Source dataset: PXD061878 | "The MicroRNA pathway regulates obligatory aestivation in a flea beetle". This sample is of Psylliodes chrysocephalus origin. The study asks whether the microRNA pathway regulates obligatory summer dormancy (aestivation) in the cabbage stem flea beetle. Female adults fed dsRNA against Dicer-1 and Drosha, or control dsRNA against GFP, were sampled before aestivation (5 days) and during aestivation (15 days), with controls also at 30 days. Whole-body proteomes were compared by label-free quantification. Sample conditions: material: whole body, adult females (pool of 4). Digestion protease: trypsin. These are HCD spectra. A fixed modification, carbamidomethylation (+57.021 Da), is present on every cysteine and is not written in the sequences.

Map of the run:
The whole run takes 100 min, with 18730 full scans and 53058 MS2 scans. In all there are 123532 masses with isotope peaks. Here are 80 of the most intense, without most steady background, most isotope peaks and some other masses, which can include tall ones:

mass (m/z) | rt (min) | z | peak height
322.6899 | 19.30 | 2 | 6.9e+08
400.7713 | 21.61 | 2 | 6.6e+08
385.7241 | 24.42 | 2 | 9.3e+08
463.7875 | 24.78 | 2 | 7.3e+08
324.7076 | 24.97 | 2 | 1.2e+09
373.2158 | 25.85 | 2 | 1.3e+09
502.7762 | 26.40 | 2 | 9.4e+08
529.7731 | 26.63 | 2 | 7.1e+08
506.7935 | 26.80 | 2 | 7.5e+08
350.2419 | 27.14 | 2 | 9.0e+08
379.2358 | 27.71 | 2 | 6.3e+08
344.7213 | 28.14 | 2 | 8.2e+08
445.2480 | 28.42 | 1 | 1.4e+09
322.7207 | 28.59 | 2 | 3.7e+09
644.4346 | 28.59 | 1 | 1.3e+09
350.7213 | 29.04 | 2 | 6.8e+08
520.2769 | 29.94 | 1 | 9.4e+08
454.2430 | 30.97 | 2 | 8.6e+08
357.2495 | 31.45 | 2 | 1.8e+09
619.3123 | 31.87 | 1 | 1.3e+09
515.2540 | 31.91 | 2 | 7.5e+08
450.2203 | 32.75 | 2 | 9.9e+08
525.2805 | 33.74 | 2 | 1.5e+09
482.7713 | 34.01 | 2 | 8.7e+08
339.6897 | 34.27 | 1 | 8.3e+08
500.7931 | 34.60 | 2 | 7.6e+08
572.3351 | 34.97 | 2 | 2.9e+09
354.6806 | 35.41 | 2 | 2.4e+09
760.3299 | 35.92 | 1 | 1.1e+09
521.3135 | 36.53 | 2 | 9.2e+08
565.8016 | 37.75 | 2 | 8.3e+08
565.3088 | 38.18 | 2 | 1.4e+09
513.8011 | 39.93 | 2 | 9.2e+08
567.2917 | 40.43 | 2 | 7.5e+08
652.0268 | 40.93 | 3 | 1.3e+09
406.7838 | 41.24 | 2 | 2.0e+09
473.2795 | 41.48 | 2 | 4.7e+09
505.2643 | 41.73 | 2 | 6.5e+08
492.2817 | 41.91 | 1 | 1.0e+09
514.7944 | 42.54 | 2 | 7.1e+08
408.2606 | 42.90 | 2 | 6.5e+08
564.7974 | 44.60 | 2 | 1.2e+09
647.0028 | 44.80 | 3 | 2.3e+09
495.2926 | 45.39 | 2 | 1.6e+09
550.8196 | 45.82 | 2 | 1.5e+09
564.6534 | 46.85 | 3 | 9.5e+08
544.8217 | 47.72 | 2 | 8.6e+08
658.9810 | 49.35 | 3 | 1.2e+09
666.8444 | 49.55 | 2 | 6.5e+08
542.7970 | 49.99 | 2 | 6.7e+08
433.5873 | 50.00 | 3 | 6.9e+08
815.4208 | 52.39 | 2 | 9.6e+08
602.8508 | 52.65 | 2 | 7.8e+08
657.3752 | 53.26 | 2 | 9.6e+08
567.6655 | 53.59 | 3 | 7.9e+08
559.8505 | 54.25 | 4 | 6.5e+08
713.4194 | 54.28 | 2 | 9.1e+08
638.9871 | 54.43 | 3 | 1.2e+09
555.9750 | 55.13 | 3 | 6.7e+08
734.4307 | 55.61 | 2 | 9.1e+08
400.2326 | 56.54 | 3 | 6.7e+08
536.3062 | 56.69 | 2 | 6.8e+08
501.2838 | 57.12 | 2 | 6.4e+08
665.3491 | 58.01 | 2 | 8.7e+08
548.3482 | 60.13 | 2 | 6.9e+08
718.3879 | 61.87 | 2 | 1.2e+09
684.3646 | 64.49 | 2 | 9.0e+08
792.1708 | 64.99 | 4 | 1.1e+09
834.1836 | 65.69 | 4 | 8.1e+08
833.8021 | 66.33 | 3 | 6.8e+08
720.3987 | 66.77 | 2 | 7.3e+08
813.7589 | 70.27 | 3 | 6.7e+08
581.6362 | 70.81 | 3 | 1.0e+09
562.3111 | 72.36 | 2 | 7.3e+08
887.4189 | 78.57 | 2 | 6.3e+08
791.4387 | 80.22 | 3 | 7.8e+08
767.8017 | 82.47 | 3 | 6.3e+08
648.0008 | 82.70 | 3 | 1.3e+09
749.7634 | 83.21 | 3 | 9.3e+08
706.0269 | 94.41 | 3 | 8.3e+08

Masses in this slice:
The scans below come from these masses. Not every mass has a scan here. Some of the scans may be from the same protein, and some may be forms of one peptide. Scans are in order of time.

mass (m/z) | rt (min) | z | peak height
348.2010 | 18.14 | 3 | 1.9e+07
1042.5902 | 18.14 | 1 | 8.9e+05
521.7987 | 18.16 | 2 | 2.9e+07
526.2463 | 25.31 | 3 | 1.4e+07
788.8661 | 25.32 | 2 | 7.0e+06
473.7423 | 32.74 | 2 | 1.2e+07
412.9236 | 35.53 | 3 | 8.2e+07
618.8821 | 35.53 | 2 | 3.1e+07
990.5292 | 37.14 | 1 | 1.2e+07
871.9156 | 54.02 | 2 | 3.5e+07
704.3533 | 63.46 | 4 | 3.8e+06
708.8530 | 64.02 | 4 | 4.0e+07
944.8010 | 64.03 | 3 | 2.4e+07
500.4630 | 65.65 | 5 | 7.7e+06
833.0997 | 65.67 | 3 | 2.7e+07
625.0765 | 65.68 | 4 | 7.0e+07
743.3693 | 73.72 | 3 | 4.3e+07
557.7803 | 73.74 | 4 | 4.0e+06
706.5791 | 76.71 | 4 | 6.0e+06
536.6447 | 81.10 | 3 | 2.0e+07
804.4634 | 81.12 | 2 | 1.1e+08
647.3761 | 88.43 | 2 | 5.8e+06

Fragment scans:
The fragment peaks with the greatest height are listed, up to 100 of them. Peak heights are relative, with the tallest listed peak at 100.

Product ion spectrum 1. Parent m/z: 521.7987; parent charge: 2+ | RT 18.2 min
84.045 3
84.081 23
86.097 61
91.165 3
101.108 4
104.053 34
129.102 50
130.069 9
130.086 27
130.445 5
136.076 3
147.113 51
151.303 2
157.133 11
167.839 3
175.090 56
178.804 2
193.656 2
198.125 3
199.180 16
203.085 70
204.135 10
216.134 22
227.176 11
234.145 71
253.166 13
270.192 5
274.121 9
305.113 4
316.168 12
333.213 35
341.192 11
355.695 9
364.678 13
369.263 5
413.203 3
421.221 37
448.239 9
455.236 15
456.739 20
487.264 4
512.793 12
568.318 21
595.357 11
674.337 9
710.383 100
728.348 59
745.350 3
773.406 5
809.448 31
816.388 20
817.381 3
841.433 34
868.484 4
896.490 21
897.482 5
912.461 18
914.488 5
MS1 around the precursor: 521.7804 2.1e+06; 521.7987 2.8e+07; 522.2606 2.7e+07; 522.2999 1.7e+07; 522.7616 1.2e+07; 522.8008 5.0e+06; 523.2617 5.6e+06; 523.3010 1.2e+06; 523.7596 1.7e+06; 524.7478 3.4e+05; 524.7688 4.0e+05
Peak labels:
147.113: y1
234.145: y2
333.213: y3
448.239: y4
674.337: y6
773.406: y7
270.192: b2
369.263: b3
595.357: b5
710.383: b6
355.695: b6^2+
809.448: b7
896.490: b8
129.102: y1-H2O
130.086: y1-NH3
216.134: y2-H2O
456.739: y8-NH3^2+
253.166: b2-NH3
868.484: a8
512.793: prec-H2O^2+
84.045: imm(E-H2O)
84.081: imm(K-NH3)
86.097: imm(L/I)
101.108: imm(K)
Rank 1: IRVPEDVSK (confidence 0.99)
Protein: Fatty acid synthase (PSYICH_LOCUS15116, A0A9P0DBQ1)
Probably mixed in: MAICINHGK (2+), giving b2 203.085, y2 204.135, b3 316.168, y3 341.192, y4 455.236, y5 568.318, y6 728.348, y7 841.433

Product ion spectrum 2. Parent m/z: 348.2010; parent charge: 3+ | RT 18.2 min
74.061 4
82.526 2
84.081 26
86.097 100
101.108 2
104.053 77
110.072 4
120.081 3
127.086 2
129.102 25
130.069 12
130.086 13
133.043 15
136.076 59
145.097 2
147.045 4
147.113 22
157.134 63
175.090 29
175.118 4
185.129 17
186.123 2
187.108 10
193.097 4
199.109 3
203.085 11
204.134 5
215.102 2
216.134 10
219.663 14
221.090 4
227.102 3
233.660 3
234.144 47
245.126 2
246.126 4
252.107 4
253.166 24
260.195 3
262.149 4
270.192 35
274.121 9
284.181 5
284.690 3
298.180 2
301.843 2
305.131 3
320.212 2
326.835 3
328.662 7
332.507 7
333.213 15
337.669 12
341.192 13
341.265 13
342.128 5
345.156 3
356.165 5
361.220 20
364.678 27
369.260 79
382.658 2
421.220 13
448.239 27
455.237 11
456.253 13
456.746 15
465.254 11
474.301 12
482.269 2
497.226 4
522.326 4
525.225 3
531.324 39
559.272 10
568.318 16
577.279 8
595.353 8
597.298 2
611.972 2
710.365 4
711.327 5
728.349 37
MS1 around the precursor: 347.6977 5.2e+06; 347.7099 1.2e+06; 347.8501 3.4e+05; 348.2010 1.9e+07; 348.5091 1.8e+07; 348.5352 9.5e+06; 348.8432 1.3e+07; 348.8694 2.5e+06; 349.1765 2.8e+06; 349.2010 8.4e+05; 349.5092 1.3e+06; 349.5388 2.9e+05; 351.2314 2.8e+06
The same neutral mass as scan 1, in a different charge state and at about the same time. Shared peaks include scan 1's b2, b3, b5, y1, y2, y3 and y4.
Peak labels:
147.113: y1
74.061: y1^2+
234.144: y2
333.213: y3
448.239: y4
577.279: y5
337.669: y6^2+
465.254: y8^2+
270.192: b2
369.260: b3
233.660: b4^2+
595.353: b5
298.180: b5^2+
129.102: y1-H2O
130.086: y1-NH3
216.134: y2-H2O
559.272: y5-H2O
328.662: y6-H2O^2+
456.253: y8-H2O^2+
456.746: y8-NH3^2+
253.166: b2-NH3
127.086: b2-NH3^2+
341.265: a3
187.108: internal-VS
199.109: internal-PE-CO
215.102: internal-DV
227.102: internal-PE
342.128: internal-PED
482.269: internal-RVPE
84.081: imm(K-NH3)
86.097: imm(L/I)
101.108: imm(K)
Rank 1: IRVPEDVSK (confidence 0.99)
Protein: Fatty acid synthase (PSYICH_LOCUS15116, A0A9P0DBQ1)
Probably mixed in: MAICINHGK (3+), giving b2 203.085, y2 204.134, y3 341.192, y4 455.237, y5 568.318, y6 728.349

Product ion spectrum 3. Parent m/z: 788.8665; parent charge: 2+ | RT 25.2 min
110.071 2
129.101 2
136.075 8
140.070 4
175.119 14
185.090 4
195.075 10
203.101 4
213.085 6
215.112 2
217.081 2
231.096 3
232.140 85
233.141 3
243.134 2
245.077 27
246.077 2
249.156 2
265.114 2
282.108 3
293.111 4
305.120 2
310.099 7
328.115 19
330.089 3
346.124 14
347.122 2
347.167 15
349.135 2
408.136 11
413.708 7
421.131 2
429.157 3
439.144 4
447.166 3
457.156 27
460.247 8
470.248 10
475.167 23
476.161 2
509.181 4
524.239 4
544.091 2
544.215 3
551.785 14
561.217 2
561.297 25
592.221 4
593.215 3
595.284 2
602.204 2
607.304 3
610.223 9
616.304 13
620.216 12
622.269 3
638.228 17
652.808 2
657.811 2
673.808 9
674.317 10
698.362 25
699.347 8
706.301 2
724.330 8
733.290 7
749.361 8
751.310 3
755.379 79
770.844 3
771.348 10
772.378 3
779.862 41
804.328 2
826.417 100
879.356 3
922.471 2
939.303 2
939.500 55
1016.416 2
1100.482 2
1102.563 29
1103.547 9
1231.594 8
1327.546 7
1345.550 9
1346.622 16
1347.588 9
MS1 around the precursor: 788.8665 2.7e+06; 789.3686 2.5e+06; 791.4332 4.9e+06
Peak labels:
175.119: y1
232.140: y2
347.167: y3
460.247: y4
561.297: y5
698.362: y6
755.379: y7
826.417: y8
413.708: y8^2+
939.500: y9
470.248: y9^2+
1102.563: y10
551.785: y10^2+
1231.594: y11
616.304: y11^2+
1346.622: y12
673.808: y12^2+
724.330: y13^2+
231.096: b2
346.124: b3
475.167: b4
638.228: b5
751.310: b6
879.356: b8
1016.416: b9
215.112: y2-NH3
922.471: y9-NH3
607.304: y11-H2O^2+
213.085: b2-H2O
328.115: b3-H2O
457.156: b4-H2O
620.216: b5-H2O
733.290: b6-H2O
804.328: b7-H2O
203.101: a2
779.862: prec-H2O^2+
217.081: internal-TD
245.077: internal-DE
293.111: internal-EY
408.136: internal-DEY
110.071: imm(H)
136.075: imm(Y)
233.141: y2 isotope
Rank 1: ETDEYLAGHTIDGR (confidence 0.99)
Protein: Fatty acid synthase (PSYICH_LOCUS15116, A0A9P0DBQ1)

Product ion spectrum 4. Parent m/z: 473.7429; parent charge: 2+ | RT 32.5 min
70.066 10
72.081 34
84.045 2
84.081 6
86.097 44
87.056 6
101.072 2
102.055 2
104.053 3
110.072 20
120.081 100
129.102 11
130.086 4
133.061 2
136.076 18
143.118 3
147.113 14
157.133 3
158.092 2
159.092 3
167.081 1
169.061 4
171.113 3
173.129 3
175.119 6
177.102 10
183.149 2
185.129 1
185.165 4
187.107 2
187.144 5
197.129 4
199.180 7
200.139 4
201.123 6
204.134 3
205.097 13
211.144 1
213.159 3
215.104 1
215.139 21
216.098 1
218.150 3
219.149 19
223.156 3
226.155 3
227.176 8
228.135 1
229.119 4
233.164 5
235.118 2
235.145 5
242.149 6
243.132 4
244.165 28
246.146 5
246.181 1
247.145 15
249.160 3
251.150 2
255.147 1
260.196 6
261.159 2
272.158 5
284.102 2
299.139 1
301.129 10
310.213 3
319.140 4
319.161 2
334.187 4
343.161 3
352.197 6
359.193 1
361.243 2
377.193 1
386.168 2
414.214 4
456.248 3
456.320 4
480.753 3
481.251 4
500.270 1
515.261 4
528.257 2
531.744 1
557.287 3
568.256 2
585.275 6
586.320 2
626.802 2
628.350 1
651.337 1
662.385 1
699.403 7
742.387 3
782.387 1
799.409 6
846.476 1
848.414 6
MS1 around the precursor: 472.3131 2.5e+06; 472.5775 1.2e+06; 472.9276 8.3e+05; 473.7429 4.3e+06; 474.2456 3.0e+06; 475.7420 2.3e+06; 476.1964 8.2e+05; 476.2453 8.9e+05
Peak labels:
215.139: y2
352.197: y3
515.261: y4
628.350: y5
742.387: y6
799.409: y7
205.097: b2
319.140: b3
197.129: y2-H2O
334.187: y3-H2O
782.387: y7-NH3
301.129: b3-H2O
414.214: b4-H2O
177.102: a2
200.139: internal-NL-CO
228.135: internal-NL
235.118: internal-HP
528.257: internal-NLYH
70.066: imm(P)
72.081: imm(V)
86.097: imm(L/I)
87.056: imm(N)
110.072: imm(H)
120.081: imm(F)
136.076: imm(Y)
Rank 1: FGNLYHPV (confidence 0.90)
Protein: Fatty acid synthase (PSYICH_LOCUS15116, A0A9P0DBQ1)

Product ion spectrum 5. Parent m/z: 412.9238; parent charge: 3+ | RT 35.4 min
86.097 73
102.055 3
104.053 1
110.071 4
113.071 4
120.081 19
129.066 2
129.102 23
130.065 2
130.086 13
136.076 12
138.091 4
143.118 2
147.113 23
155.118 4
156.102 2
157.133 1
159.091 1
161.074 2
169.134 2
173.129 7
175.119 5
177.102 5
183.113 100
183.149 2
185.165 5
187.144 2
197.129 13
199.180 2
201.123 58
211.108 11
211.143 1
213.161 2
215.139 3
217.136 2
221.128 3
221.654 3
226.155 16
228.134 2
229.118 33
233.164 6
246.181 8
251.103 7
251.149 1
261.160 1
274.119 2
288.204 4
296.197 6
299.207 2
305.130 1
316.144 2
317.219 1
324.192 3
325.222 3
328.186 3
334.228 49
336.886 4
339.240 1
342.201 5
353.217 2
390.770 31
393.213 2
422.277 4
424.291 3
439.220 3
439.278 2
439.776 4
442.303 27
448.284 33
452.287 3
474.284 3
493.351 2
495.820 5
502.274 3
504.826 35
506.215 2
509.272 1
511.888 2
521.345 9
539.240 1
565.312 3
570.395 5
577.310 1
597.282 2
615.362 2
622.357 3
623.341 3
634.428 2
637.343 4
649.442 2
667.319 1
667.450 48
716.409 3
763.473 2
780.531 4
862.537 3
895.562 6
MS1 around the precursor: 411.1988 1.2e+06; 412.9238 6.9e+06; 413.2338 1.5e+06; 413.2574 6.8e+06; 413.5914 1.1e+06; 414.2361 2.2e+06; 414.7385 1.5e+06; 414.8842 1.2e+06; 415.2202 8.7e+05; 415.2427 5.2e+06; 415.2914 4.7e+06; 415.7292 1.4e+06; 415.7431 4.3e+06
Peak labels:
147.113: y1
246.181: y2
173.129: y3^2+
442.303: y4
221.654: y4^2+
570.395: y5
667.450: y6
334.228: y6^2+
780.531: y7
390.770: y7^2+
895.562: y8
448.284: y8^2+
504.826: y9^2+
336.886: y9^3+
229.118: b2
342.201: b3
129.102: y1-H2O
130.086: y1-NH3
424.291: y4-H2O
439.278: y8-H2O^2+
495.820: y9-H2O^2+
211.108: b2-H2O
324.192: b3-H2O
439.220: b4-H2O
102.055: a1
201.123: a2
169.134: internal-PV-CO
183.149: internal-LP-CO
185.165: internal-VL-CO
197.129: internal-PV
211.143: internal-LP
213.161: internal-VL
226.155: internal-PK
296.197: internal-PVV
325.222: internal-KPV
328.186: internal-VLD
339.240: internal-LPK
422.277: internal-PKPV
521.345: internal-PKPVV
86.097: imm(L/I)
Rank 1: EVLDLPKPVVK (confidence 0.99)
Protein: Fatty acid synthase (PSYICH_LOCUS15116, A0A9P0DBQ1)

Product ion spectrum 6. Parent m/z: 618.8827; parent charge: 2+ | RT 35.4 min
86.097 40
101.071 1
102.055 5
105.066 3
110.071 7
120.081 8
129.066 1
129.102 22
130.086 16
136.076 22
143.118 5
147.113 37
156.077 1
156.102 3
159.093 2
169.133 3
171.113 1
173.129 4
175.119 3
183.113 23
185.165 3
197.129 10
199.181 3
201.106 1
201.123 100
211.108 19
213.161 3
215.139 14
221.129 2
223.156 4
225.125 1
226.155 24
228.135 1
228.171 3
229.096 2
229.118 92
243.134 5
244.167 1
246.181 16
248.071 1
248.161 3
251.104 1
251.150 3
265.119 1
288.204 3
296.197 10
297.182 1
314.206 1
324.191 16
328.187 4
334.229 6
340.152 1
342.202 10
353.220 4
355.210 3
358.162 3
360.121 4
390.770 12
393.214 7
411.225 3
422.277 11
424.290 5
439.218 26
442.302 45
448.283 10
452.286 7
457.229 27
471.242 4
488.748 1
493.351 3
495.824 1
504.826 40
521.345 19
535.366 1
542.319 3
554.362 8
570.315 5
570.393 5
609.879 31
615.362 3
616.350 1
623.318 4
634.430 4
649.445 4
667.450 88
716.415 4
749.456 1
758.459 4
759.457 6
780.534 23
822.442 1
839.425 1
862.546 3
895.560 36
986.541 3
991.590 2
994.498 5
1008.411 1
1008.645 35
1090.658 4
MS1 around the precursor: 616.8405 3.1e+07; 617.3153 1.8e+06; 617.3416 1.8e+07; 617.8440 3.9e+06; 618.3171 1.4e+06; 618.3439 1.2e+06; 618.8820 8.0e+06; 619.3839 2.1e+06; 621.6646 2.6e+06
Same neutral mass as scan 5, at another charge and at about the same time. The peaks in common include that scan's y5, y6, y6^2+, y7, y7^2+, y8, y8^2+ and y9^2+.
Peak labels:
147.113: y1
246.181: y2
442.302: y4
570.393: y5
667.450: y6
334.229: y6^2+
780.534: y7
390.770: y7^2+
895.560: y8
448.283: y8^2+
1008.645: y9
504.826: y9^2+
554.362: y10^2+
229.118: b2
342.202: b3
457.229: b4
570.315: b5
991.590: b9
1090.658: b10
129.102: y1-H2O
130.086: y1-NH3
228.171: y2-H2O
424.290: y4-H2O
495.824: y9-H2O^2+
211.108: b2-H2O
324.191: b3-H2O
439.218: b4-H2O
102.055: a1
201.123: a2
314.206: a3
542.319: a5
609.879: prec-H2O^2+
169.133: internal-PV-CO
185.165: internal-VL-CO
197.129: internal-PV
213.161: internal-VL
226.155: internal-PK
296.197: internal-PVV
328.187: internal-VLD
422.277: internal-PKPV
521.345: internal-PKPVV
86.097: imm(L/I)
Rank 1: EVLDLPKPVVK (confidence 0.99)
Protein: Fatty acid synthase (PSYICH_LOCUS15116, A0A9P0DBQ1)

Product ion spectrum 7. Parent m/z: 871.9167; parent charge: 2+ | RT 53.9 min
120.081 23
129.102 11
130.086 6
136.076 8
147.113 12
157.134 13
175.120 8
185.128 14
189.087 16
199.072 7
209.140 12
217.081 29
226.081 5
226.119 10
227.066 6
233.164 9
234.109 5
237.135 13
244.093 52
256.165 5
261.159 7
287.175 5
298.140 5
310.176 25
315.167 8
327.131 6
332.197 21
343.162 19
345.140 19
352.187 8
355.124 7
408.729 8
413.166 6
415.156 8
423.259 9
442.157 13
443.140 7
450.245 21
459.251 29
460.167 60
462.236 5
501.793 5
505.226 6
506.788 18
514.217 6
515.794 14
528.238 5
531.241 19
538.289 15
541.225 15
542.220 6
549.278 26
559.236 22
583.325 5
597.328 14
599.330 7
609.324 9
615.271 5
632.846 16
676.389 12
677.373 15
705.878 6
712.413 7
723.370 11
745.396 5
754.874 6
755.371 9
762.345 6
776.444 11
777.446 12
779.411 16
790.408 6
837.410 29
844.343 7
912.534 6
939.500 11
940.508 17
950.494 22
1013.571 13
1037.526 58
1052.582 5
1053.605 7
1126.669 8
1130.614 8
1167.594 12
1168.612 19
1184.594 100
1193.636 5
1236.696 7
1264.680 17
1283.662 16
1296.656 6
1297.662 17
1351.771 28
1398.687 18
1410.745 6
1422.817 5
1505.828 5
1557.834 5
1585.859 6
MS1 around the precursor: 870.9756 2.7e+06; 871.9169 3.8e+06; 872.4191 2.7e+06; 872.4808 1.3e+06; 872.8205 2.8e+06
Peak labels:
147.113: y1
310.176: y2
423.259: y3
538.289: y4
609.324: y5
723.370: y6
837.410: y7
950.494: y8
1037.526: y9
1184.594: y10
1283.662: y11
1398.687: y12
217.081: b2
345.140: b3
460.167: b4
559.236: b5
129.102: y1-H2O
130.086: y1-NH3
754.874: y13-H2O^2+
755.371: y13-NH3^2+
199.072: b2-H2O
327.131: b3-H2O
442.157: b4-H2O
443.140: b4-NH3
541.225: b5-H2O
189.087: a2
531.241: a5
244.093: internal-QD
315.167: internal-SLN
343.162: internal-QDV
415.156: internal-NNAD
462.236: internal-FSLN
120.081: imm(F)
136.076: imm(Y)
Rank 1: SEQDVFSLNNADIYK (confidence 0.99)
Protein: Fatty acid synthase (PSYICH_LOCUS15116, A0A9P0DBQ1)

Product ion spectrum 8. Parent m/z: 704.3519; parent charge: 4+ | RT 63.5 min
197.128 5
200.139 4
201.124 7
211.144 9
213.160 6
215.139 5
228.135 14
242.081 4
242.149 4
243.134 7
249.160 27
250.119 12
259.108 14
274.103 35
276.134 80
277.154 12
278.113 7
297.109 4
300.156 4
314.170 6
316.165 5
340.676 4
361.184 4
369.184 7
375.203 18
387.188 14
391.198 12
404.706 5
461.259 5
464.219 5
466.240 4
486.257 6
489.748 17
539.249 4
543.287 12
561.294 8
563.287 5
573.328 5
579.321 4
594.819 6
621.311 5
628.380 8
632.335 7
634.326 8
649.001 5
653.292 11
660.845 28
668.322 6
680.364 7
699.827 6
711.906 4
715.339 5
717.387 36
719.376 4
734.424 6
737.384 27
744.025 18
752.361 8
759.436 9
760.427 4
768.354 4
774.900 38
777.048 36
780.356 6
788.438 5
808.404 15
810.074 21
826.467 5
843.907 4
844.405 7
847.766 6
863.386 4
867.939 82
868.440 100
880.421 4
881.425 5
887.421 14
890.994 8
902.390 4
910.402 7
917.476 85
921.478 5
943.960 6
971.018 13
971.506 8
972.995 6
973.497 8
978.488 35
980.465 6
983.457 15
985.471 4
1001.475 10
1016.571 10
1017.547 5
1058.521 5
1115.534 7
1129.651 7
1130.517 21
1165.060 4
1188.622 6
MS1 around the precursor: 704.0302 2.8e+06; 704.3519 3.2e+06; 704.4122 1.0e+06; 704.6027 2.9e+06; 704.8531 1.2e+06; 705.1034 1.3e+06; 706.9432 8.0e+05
Peak labels:
543.287: y5
340.676: y6^2+
369.184: y7^2+
808.404: y8
404.706: y8^2+
921.478: y9
715.339: y13^2+
843.907: y15^2+
887.421: y16^2+
943.960: y17^2+
1001.475: y18^2+
1115.534: y20^2+
744.025: y20^3+
1165.060: y21^2+
777.048: y21^3+
810.074: y22^3+
847.766: y23^3+
274.103: b3
387.188: b4
486.257: b5
844.405: y15^2+ isotope
Rank 1: SGELVVDIDLSKETDEYLAGHTID[Dehydrated]GR (confidence 0.70); alternatively SGELVVDIDLSKETDEYLAGHT[Dehydrated]IDGR (confidence 0.15)
The peaks do not settle the modification site.
Protein: Fatty acid synthase (PSYICH_LOCUS15116, A0A9P0DBQ1)

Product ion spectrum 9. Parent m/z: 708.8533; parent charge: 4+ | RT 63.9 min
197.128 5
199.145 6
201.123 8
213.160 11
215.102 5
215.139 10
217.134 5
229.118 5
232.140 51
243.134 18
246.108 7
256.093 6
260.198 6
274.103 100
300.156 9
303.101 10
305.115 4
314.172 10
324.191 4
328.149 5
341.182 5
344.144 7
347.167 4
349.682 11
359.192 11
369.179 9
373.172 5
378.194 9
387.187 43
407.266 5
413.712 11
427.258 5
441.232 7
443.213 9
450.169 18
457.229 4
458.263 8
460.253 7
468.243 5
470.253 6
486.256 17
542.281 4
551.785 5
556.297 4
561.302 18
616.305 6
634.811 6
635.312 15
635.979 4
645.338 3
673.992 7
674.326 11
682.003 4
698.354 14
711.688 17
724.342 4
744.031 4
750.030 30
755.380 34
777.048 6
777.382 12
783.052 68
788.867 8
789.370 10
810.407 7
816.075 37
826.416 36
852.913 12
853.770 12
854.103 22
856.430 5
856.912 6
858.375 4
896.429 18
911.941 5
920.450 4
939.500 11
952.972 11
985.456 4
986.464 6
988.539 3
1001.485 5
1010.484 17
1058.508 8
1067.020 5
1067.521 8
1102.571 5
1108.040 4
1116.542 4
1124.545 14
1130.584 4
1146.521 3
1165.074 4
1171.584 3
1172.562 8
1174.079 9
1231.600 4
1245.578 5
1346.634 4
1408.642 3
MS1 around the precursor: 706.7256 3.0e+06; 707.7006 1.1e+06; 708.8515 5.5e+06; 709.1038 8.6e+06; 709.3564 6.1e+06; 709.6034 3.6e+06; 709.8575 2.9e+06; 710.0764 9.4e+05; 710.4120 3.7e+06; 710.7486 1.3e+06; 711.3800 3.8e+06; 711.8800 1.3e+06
Relative to scan 3, the neutral mass is about 1255.67 Da heavier. Recurring here: that scan's y9, y9^2+, y10, y10^2+, y11, y11^2+, y12 and y13^2+.
Peak labels:
232.140: y2
347.167: y3
460.253: y4
561.302: y5
698.354: y6
349.682: y6^2+
755.380: y7
378.194: y7^2+
826.416: y8
413.712: y8^2+
939.500: y9
470.253: y9^2+
1102.571: y10
551.785: y10^2+
1231.600: y11
616.305: y11^2+
1346.634: y12
724.342: y13^2+
788.867: y14^2+
852.913: y15^2+
896.429: y16^2+
952.972: y17^2+
1010.484: y18^2+
673.992: y18^3+
1067.020: y19^2+
711.688: y19^3+
1124.545: y20^2+
750.030: y20^3+
1174.079: y21^2+
783.052: y21^3+
816.075: y22^3+
853.770: y23^3+
274.103: b3
387.187: b4
486.256: b5
1001.485: y18-H2O^2+
1058.508: y19-NH3^2+
1165.074: y21-H2O^2+
256.093: b3-H2O
369.179: b4-H2O
468.243: b5-H2O
856.912: b16-H2O^2+
246.108: a3
359.192: a4
458.263: a5
197.128: internal-TI-H2O
199.145: internal-VV
201.123: internal-LS
213.160: internal-LV
215.102: internal-VD
215.139: internal-TI
229.118: internal-DI
243.134: internal-EL
300.156: internal-GEL
314.172: internal-VVD
344.144: internal-DID
427.258: internal-LVVD
443.213: internal-VDID
457.229: internal-DIDL
674.326: y18^3+ isotope
789.370: y14^2+ isotope
854.103: y23^3+ isotope
1067.521: y19^2+ isotope
Rank 1: SGELVVDIDLSKETDEYLAGHTIDGR (confidence 0.99)
Protein: Fatty acid synthase (PSYICH_LOCUS15116, A0A9P0DBQ1)

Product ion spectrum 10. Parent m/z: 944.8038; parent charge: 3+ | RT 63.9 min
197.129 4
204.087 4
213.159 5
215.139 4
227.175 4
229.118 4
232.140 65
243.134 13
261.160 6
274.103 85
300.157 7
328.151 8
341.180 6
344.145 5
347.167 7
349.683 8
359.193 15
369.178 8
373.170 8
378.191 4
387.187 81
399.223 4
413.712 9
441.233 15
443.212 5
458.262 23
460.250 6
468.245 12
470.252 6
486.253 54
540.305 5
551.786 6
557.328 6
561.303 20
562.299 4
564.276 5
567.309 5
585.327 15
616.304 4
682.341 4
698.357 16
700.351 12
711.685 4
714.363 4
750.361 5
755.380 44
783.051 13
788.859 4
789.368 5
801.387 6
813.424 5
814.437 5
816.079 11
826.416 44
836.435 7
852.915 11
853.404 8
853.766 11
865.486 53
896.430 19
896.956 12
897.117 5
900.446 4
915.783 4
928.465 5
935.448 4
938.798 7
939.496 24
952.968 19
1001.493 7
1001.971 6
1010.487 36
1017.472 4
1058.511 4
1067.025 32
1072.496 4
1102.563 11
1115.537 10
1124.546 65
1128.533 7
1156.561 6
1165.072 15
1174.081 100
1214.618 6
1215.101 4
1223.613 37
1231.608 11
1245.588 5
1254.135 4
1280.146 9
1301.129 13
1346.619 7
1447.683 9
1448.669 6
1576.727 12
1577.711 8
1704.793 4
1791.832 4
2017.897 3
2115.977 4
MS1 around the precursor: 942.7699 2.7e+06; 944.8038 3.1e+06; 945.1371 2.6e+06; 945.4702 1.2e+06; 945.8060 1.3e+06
Same neutral mass as scan 9, in a different charge state and at about the same time. Recurring here: that scan's y15^2+, y16^2+, y17^2+, y18^2+, y19^2+, y20^2+, y21^2+ and y23^3+.
Peak labels:
232.140: y2
347.167: y3
460.250: y4
561.303: y5
698.357: y6
349.683: y6^2+
755.380: y7
378.191: y7^2+
826.416: y8
413.712: y8^2+
939.496: y9
470.252: y9^2+
1102.563: y10
551.786: y10^2+
1231.608: y11
616.304: y11^2+
1346.619: y12
1447.683: y13
1576.727: y14
788.859: y14^2+
1704.793: y15
852.915: y15^2+
1791.832: y16
896.430: y16^2+
952.968: y17^2+
1010.487: y18^2+
1067.025: y19^2+
1124.546: y20^2+
1174.081: y21^2+
1223.613: y22^2+
1280.146: y23^2+
853.766: y23^3+
274.103: b3
387.187: b4
486.253: b5
585.327: b6
700.351: b7
813.424: b8
928.465: b9
801.387: b15^2+
1301.129: b24^2+
1001.493: y18-H2O^2+
1001.971: y18-NH3^2+
1058.511: y19-NH3^2+
1115.537: y20-H2O^2+
1165.072: y21-H2O^2+
1214.618: y22-H2O^2+
1215.101: y22-NH3^2+
369.178: b4-H2O
468.245: b5-H2O
567.309: b6-H2O
682.341: b7-H2O
359.193: a4
458.262: a5
557.328: a6
938.798: prec-H2O^3+
197.129: internal-TI-H2O
213.159: internal-LV
215.139: internal-TI
229.118: internal-DI
243.134: internal-EL
300.157: internal-GEL
344.145: internal-DID
399.223: internal-GELV
443.212: internal-VDID
Rank 1: SGELVVDIDLSKETDEYLAGHTIDGR (confidence 0.99)
Protein: Fatty acid synthase (PSYICH_LOCUS15116, A0A9P0DBQ1)

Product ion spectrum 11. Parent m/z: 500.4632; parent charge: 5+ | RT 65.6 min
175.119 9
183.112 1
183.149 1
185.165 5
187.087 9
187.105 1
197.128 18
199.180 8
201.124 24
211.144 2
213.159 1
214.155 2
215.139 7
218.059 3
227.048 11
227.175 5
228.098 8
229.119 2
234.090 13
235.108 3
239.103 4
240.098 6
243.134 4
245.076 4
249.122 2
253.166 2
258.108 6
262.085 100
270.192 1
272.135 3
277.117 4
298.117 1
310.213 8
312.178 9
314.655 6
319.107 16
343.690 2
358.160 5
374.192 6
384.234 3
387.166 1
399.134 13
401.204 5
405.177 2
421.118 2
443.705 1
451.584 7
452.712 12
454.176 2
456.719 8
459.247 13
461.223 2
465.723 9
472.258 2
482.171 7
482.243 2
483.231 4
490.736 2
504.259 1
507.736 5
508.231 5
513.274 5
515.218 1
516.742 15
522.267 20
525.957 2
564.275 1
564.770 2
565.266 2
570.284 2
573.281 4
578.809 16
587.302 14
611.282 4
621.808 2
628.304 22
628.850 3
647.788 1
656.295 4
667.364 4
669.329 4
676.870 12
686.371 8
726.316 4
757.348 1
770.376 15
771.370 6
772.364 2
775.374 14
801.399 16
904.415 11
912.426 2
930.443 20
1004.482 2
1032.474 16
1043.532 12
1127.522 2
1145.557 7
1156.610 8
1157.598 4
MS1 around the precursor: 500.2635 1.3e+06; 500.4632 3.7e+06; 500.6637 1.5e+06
Peak labels:
175.119: y1
312.178: y2
459.247: y3
587.302: y4
686.371: y5
343.690: y5^2+
801.399: y6
401.204: y6^2+
930.443: y7
465.723: y7^2+
1043.532: y8
522.267: y8^2+
1156.610: y9
578.809: y9^2+
676.870: y11^2+
451.584: y11^3+
270.192: b2
384.234: b3
513.274: b4
628.304: b5
314.655: b5^2+
775.374: b6
904.415: b7
452.712: b7^2+
1032.474: b8
516.742: b8^2+
1145.557: b9
573.281: b9^2+
621.808: b10^2+
570.284: y4-NH3
912.426: y7-H2O
456.719: y7-H2O^2+
253.166: b2-NH3
611.282: b5-NH3
443.705: b7-H2O^2+
507.736: b8-H2O^2+
508.231: b8-NH3^2+
564.275: b9-H2O^2+
564.770: b9-NH3^2+
1004.482: a8
183.149: internal-LP-CO
185.165: internal-VI-CO
197.128: internal-PV
199.180: internal-IL-CO
211.144: internal-LP
213.159: internal-VI
215.139: internal-LE-CO
227.175: internal-IL
240.098: internal-EQ-H2O
243.134: internal-LE
245.076: internal-ED
249.122: internal-FE-CO
258.108: internal-EQ
277.117: internal-FE
310.213: internal-LPV
358.160: internal-LED
387.166: internal-FEQ-H2O
405.177: internal-FEQ
515.218: internal-RNED
667.364: internal-PVILED
Rank 1: LRNEDFEQLPVILEDVQFHR with an M+1 precursor (confidence 0.99)
Protein: Fatty acid synthase (PSYICH_LOCUS15116, A0A9P0DBQ1)

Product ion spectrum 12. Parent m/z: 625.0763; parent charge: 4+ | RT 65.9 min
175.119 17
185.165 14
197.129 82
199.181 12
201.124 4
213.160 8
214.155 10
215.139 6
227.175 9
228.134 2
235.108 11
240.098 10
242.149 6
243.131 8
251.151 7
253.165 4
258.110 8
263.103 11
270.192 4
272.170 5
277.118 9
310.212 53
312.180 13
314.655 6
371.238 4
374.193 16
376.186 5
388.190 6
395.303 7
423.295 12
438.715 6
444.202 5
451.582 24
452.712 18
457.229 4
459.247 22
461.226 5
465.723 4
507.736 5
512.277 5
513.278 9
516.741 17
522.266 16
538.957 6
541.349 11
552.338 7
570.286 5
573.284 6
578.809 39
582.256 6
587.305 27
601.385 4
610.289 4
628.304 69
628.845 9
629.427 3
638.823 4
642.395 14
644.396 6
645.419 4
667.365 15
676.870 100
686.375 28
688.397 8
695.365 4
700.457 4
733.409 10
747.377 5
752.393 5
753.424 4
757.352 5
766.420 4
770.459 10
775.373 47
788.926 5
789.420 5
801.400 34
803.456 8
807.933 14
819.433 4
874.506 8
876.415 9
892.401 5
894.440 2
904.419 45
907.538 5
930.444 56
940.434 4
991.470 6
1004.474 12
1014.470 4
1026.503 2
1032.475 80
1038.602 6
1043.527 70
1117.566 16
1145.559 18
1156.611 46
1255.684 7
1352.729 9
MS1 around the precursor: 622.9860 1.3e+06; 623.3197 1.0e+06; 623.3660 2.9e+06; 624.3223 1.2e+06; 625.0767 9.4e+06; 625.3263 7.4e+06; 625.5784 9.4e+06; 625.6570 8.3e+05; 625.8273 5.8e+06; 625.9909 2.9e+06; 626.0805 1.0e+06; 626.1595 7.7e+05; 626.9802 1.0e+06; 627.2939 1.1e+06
Peak labels:
175.119: y1
312.180: y2
459.247: y3
587.305: y4
686.375: y5
801.400: y6
930.444: y7
465.723: y7^2+
1043.527: y8
522.266: y8^2+
1156.611: y9
578.809: y9^2+
1255.684: y10
1352.729: y11
676.870: y11^2+
451.582: y11^3+
733.409: y12^2+
270.192: b2
513.278: b4
628.304: b5
314.655: b5^2+
775.373: b6
388.190: b6^2+
904.419: b7
452.712: b7^2+
1032.475: b8
516.741: b8^2+
1145.559: b9
573.284: b9^2+
1026.503: y8-NH3
788.926: y13-NH3^2+
253.165: b2-NH3
610.289: b5-H2O
444.202: b7-NH3^2+
1014.470: b8-H2O
507.736: b8-H2O^2+
747.377: a6
876.415: a7
1004.474: a8
1117.566: a9
185.165: internal-VI-CO
197.129: internal-PV
199.181: internal-IL-CO
213.160: internal-VI
214.155: internal-QL-CO
227.175: internal-IL
228.134: internal-VQ
235.108: internal-DF-CO
240.098: internal-EQ-H2O
242.149: internal-QL
258.110: internal-EQ
263.103: internal-DF
277.118: internal-FE
310.212: internal-LPV
423.295: internal-LPVI
457.229: internal-LEDV
552.338: internal-PVILE
667.365: internal-PVILED
Rank 1: LRNEDFEQLPVILEDVQFHR (confidence 0.99)
Protein: Fatty acid synthase (PSYICH_LOCUS15116, A0A9P0DBQ1)

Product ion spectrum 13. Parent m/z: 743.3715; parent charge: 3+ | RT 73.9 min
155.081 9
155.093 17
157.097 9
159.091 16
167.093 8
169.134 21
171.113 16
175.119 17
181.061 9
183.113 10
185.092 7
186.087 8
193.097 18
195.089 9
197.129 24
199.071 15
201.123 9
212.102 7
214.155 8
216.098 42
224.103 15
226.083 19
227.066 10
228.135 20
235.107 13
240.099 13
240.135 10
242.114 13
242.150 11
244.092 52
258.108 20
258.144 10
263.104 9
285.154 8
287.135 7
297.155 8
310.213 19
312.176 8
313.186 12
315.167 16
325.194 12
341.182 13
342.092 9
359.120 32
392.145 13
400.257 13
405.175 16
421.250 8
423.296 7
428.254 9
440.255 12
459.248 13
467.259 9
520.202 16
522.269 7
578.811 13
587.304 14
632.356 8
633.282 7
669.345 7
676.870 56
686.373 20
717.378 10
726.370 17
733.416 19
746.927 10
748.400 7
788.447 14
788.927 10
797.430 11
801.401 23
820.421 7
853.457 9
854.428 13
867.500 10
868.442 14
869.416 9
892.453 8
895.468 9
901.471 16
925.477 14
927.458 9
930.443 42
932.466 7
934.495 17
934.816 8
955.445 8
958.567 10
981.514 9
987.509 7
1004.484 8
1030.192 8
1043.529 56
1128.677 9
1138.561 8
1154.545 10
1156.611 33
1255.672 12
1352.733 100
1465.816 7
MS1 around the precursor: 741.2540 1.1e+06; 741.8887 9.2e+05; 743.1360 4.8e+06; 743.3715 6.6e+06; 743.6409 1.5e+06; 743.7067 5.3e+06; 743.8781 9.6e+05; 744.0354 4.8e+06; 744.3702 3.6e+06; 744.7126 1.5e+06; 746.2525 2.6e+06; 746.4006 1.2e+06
Compared with scan 12, the neutral mass is about 269.18 Da lighter. The peaks in common include that scan's y8, y8^2+, y9, y9^2+, y10, y11, y11^2+ and y12^2+. Shifted by that mass: that scan's b4 to 244.092 (b2 here), b5 to 359.120 (b3 here).
Peak labels:
175.119: y1
312.176: y2
459.248: y3
587.304: y4
686.373: y5
801.401: y6
930.443: y7
1043.529: y8
522.269: y8^2+
1156.611: y9
578.811: y9^2+
1255.672: y10
1352.733: y11
676.870: y11^2+
1465.816: y12
733.416: y12^2+
797.430: y13^2+
244.092: b2
359.120: b3
669.345: y5-NH3
788.447: y13-H2O^2+
788.927: y13-NH3^2+
853.457: y14-NH3^2+
226.083: b2-H2O
227.066: b2-NH3
342.092: b3-NH3
216.098: a2
169.134: internal-PV-CO
197.129: internal-PV
214.155: internal-QL-CO
228.135: internal-VQ
235.107: internal-DF-CO
240.099: internal-EQ-H2O
242.150: internal-QL
258.108: internal-EQ
263.104: internal-DF
310.213: internal-LPV
392.145: internal-EDF
405.175: internal-FEQ
423.296: internal-LPVI
520.202: internal-DFEQ
Rank 1: NEDFEQLPVILEDVQFHR (confidence 0.99)
Protein: Fatty acid synthase (PSYICH_LOCUS15116, A0A9P0DBQ1)

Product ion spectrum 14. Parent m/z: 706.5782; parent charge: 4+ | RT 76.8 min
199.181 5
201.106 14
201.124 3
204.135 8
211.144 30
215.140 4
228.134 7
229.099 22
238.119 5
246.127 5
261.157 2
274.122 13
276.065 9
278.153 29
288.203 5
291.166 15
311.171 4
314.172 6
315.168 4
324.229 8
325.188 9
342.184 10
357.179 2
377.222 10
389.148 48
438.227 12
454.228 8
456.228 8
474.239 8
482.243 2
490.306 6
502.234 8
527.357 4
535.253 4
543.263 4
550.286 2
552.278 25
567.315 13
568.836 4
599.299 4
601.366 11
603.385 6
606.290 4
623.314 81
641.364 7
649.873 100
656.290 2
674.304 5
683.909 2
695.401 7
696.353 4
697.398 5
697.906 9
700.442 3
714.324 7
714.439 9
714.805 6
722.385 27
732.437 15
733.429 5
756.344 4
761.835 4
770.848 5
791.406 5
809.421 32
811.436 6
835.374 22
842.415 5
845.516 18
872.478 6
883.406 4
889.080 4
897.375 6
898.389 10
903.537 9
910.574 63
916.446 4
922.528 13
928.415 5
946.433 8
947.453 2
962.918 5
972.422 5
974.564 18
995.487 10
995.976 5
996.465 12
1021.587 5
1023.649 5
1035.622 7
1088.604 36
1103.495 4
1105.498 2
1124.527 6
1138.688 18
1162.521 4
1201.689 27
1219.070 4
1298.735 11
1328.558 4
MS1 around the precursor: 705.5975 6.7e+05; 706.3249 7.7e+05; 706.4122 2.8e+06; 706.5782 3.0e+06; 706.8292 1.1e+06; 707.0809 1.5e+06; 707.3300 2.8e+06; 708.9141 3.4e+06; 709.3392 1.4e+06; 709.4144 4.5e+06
Peak labels:
204.135: y2
291.166: y3
438.227: y4
552.278: y5
623.314: y6
722.385: y7
809.421: y8
995.487: y9
1124.527: y10
946.433: y16^2+
995.976: y17^2+
535.253: y5-NH3
606.290: y6-NH3
791.406: y8-H2O
238.119: b3-H2O
482.243: b5-H2O
228.134: a3
315.168: internal-INS
342.184: internal-PMI
456.228: internal-PMIN
674.304: internal-PMINSM
Rank 1: GTPMINSMVEWDHSIEWSVANFSGK with an M+1 precursor (confidence 0.75); alternatively GTPMIN[Deamidated]SMVEWDHSIEWSVANFSGK (confidence 0.15)
A deamidated peptide is hard to tell from a heavier isotope of the unmodified one.
Protein: Fatty acid synthase (PSYICH_LOCUS15116, A0A9P0DBQ1)

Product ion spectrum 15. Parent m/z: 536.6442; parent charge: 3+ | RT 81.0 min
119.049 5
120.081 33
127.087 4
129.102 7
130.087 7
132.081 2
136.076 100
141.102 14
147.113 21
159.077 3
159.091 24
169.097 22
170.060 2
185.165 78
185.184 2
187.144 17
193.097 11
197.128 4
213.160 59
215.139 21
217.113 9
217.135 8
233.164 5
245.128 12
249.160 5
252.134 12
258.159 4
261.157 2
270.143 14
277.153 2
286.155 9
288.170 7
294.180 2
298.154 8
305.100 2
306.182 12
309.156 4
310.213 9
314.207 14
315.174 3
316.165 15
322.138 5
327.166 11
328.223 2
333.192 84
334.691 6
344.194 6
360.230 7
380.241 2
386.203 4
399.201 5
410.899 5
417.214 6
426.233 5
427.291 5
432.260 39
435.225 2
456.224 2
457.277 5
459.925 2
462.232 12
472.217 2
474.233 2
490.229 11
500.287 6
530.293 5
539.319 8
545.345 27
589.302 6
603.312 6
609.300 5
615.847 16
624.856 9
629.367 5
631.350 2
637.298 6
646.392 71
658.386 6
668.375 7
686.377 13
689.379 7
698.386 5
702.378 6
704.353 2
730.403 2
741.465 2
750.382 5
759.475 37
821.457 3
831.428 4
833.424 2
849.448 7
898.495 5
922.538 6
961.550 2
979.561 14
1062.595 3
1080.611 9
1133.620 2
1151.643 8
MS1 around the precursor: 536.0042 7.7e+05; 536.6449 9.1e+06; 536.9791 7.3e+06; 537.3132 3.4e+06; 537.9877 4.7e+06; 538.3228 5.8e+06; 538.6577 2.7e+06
Peak labels:
147.113: y1
333.192: y2
432.260: y3
545.345: y4
646.392: y5
759.475: y6
380.241: y6^2+
922.538: y7
979.561: y8
1080.611: y9
1151.643: y10
624.856: y11^2+
698.386: y12^2+
213.160: b2
360.230: b3
457.277: b4
629.367: b6
849.448: b8
129.102: y1-H2O
130.087: y1-NH3
316.165: y2-NH3
741.465: y6-H2O
961.550: y8-H2O
1062.595: y9-H2O
615.847: y11-H2O^2+
689.379: y12-H2O^2+
668.375: b7-H2O
185.165: a2
821.457: a8
141.102: internal-PA-CO
159.077: internal-TG
169.097: internal-PA
187.144: internal-LT-CO
197.128: internal-LT-H2O
215.139: internal-LT
217.135: internal-FP-CO
233.164: internal-LF-CO
245.128: internal-FP
249.160: internal-YL-CO
252.134: internal-PAT-H2O
258.159: internal-VW-CO
261.157: internal-LF
270.143: internal-PAT
277.153: internal-YL
286.155: internal-VW
310.213: internal-LTL-H2O
314.207: internal-TLV
322.138: internal-TGY
327.166: internal-PATG
328.223: internal-LTL
417.214: internal-FPAT
427.291: internal-LTLV
435.225: internal-TGYL
490.229: internal-PATGY
500.287: internal-TLVW
603.312: internal-PATGYL
120.081: imm(F)
136.076: imm(Y)
159.091: imm(W)
Rank 1: VLFPATGYLTLVWK (confidence 0.99)
Protein: Fatty acid synthase (PSYICH_LOCUS15116, A0A9P0DBQ1)

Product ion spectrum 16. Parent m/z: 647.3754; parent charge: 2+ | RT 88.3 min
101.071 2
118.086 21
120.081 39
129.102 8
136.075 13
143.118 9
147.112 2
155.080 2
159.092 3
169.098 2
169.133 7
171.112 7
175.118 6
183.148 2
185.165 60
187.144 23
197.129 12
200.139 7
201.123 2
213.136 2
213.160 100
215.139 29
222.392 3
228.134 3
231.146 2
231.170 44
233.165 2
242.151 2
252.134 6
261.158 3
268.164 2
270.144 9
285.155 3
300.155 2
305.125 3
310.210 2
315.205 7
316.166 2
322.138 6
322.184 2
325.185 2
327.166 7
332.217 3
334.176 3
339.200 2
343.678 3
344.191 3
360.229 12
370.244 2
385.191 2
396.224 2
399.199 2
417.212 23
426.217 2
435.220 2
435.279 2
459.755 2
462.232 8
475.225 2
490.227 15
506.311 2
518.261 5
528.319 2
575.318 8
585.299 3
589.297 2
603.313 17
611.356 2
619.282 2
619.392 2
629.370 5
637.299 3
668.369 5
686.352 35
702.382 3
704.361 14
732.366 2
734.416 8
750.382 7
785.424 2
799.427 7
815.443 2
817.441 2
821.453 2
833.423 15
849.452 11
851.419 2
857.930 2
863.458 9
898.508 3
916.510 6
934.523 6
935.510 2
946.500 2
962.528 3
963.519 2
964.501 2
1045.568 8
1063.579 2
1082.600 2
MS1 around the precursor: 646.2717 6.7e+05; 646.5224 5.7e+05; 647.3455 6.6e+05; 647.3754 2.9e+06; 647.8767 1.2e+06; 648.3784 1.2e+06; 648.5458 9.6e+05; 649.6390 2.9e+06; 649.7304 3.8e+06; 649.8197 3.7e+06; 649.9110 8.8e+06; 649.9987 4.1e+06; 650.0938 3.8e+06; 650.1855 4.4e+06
Compared with scan 15, the neutral mass is about 314.17 Da lighter. Shared peaks include scan 15's b2, b3, b6 and b8. Shifted by that mass: that scan's y3 to 118.086 (y1 here), y4 to 231.170 (y2 here), y5 to 332.217 (y3 here).
Peak labels:
118.086: y1
231.170: y2
332.217: y3
934.523: y9
213.160: b2
360.229: b3
528.319: b5
629.370: b6
849.452: b8
962.528: b9
1063.579: b10
916.510: y9-H2O
611.356: b6-H2O
668.369: b7-H2O
1045.568: b10-H2O
185.165: a2
821.453: a8
169.098: internal-PA
187.144: internal-LT-CO
197.129: internal-LT-H2O
215.139: internal-LT
233.165: internal-LF-CO
252.134: internal-PAT-H2O
261.158: internal-LF
270.144: internal-PAT
316.166: internal-FPA
322.138: internal-TGY
327.166: internal-PATG
334.176: internal-GYL
417.212: internal-FPAT
490.227: internal-PATGY
603.313: internal-PATGYL
120.081: imm(F)
136.075: imm(Y)
Rank 1: VLFPATGYLTLV (confidence 0.99)
Protein: Fatty acid synthase (PSYICH_LOCUS15116, A0A9P0DBQ1)

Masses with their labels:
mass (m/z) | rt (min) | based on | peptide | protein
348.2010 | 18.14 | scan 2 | IRVPEDVSK | Fatty acid synthase (A0A9P0DBQ1)
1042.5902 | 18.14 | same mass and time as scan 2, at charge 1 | IRVPEDVSK | Fatty acid synthase (A0A9P0DBQ1)
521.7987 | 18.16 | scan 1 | IRVPEDVSK | Fatty acid synthase (A0A9P0DBQ1)
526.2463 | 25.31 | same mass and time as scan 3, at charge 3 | ETDEYLAGHTIDGR | Fatty acid synthase (A0A9P0DBQ1)
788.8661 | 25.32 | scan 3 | ETDEYLAGHTIDGR | Fatty acid synthase (A0A9P0DBQ1)
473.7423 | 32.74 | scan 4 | FGNLYHPV | Fatty acid synthase (A0A9P0DBQ1)
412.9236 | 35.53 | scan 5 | EVLDLPKPVVK | Fatty acid synthase (A0A9P0DBQ1)
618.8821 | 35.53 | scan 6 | EVLDLPKPVVK | Fatty acid synthase (A0A9P0DBQ1)
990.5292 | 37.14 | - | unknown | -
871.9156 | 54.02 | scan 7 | SEQDVFSLNNADIYK | Fatty acid synthase (A0A9P0DBQ1)
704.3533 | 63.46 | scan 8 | SGELVVDIDLSKETDEYLAGHTID[Dehydrated]GR (site uncertain) | Fatty acid synthase (A0A9P0DBQ1)
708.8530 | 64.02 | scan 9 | SGELVVDIDLSKETDEYLAGHTIDGR | Fatty acid synthase (A0A9P0DBQ1)
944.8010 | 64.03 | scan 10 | SGELVVDIDLSKETDEYLAGHTIDGR | Fatty acid synthase (A0A9P0DBQ1)
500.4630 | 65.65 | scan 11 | LRNEDFEQLPVILEDVQFHR with an M+1 precursor | Fatty acid synthase (A0A9P0DBQ1)
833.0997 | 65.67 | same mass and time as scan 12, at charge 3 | LRNEDFEQLPVILEDVQFHR | Fatty acid synthase (A0A9P0DBQ1)
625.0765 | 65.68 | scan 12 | LRNEDFEQLPVILEDVQFHR | Fatty acid synthase (A0A9P0DBQ1)
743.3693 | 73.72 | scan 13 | NEDFEQLPVILEDVQFHR | Fatty acid synthase (A0A9P0DBQ1)
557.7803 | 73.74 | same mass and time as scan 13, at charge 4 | NEDFEQLPVILEDVQFHR | Fatty acid synthase (A0A9P0DBQ1)
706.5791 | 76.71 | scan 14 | GTPMINSMVEWDHSIEWSVANFSGK with an M+1 precursor (uncertain) | Fatty acid synthase (A0A9P0DBQ1)
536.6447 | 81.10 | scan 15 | VLFPATGYLTLVWK | Fatty acid synthase (A0A9P0DBQ1)
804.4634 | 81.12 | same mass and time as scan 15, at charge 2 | VLFPATGYLTLVWK | Fatty acid synthase (A0A9P0DBQ1)
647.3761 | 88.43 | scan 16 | VLFPATGYLTLV | Fatty acid synthase (A0A9P0DBQ1)

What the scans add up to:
- Scans 1, 2, 3, 4, 5, 6, 7, 8, 9, 10, 11, 12, 13, 14, 15 and 16: 11 peptides of Fatty acid synthase (PSYICH_LOCUS15116, A0A9P0DBQ1). These scans cover residues 826-833, 840-864, 868-907, 912-931 and 968-1002 of its 2380 residues.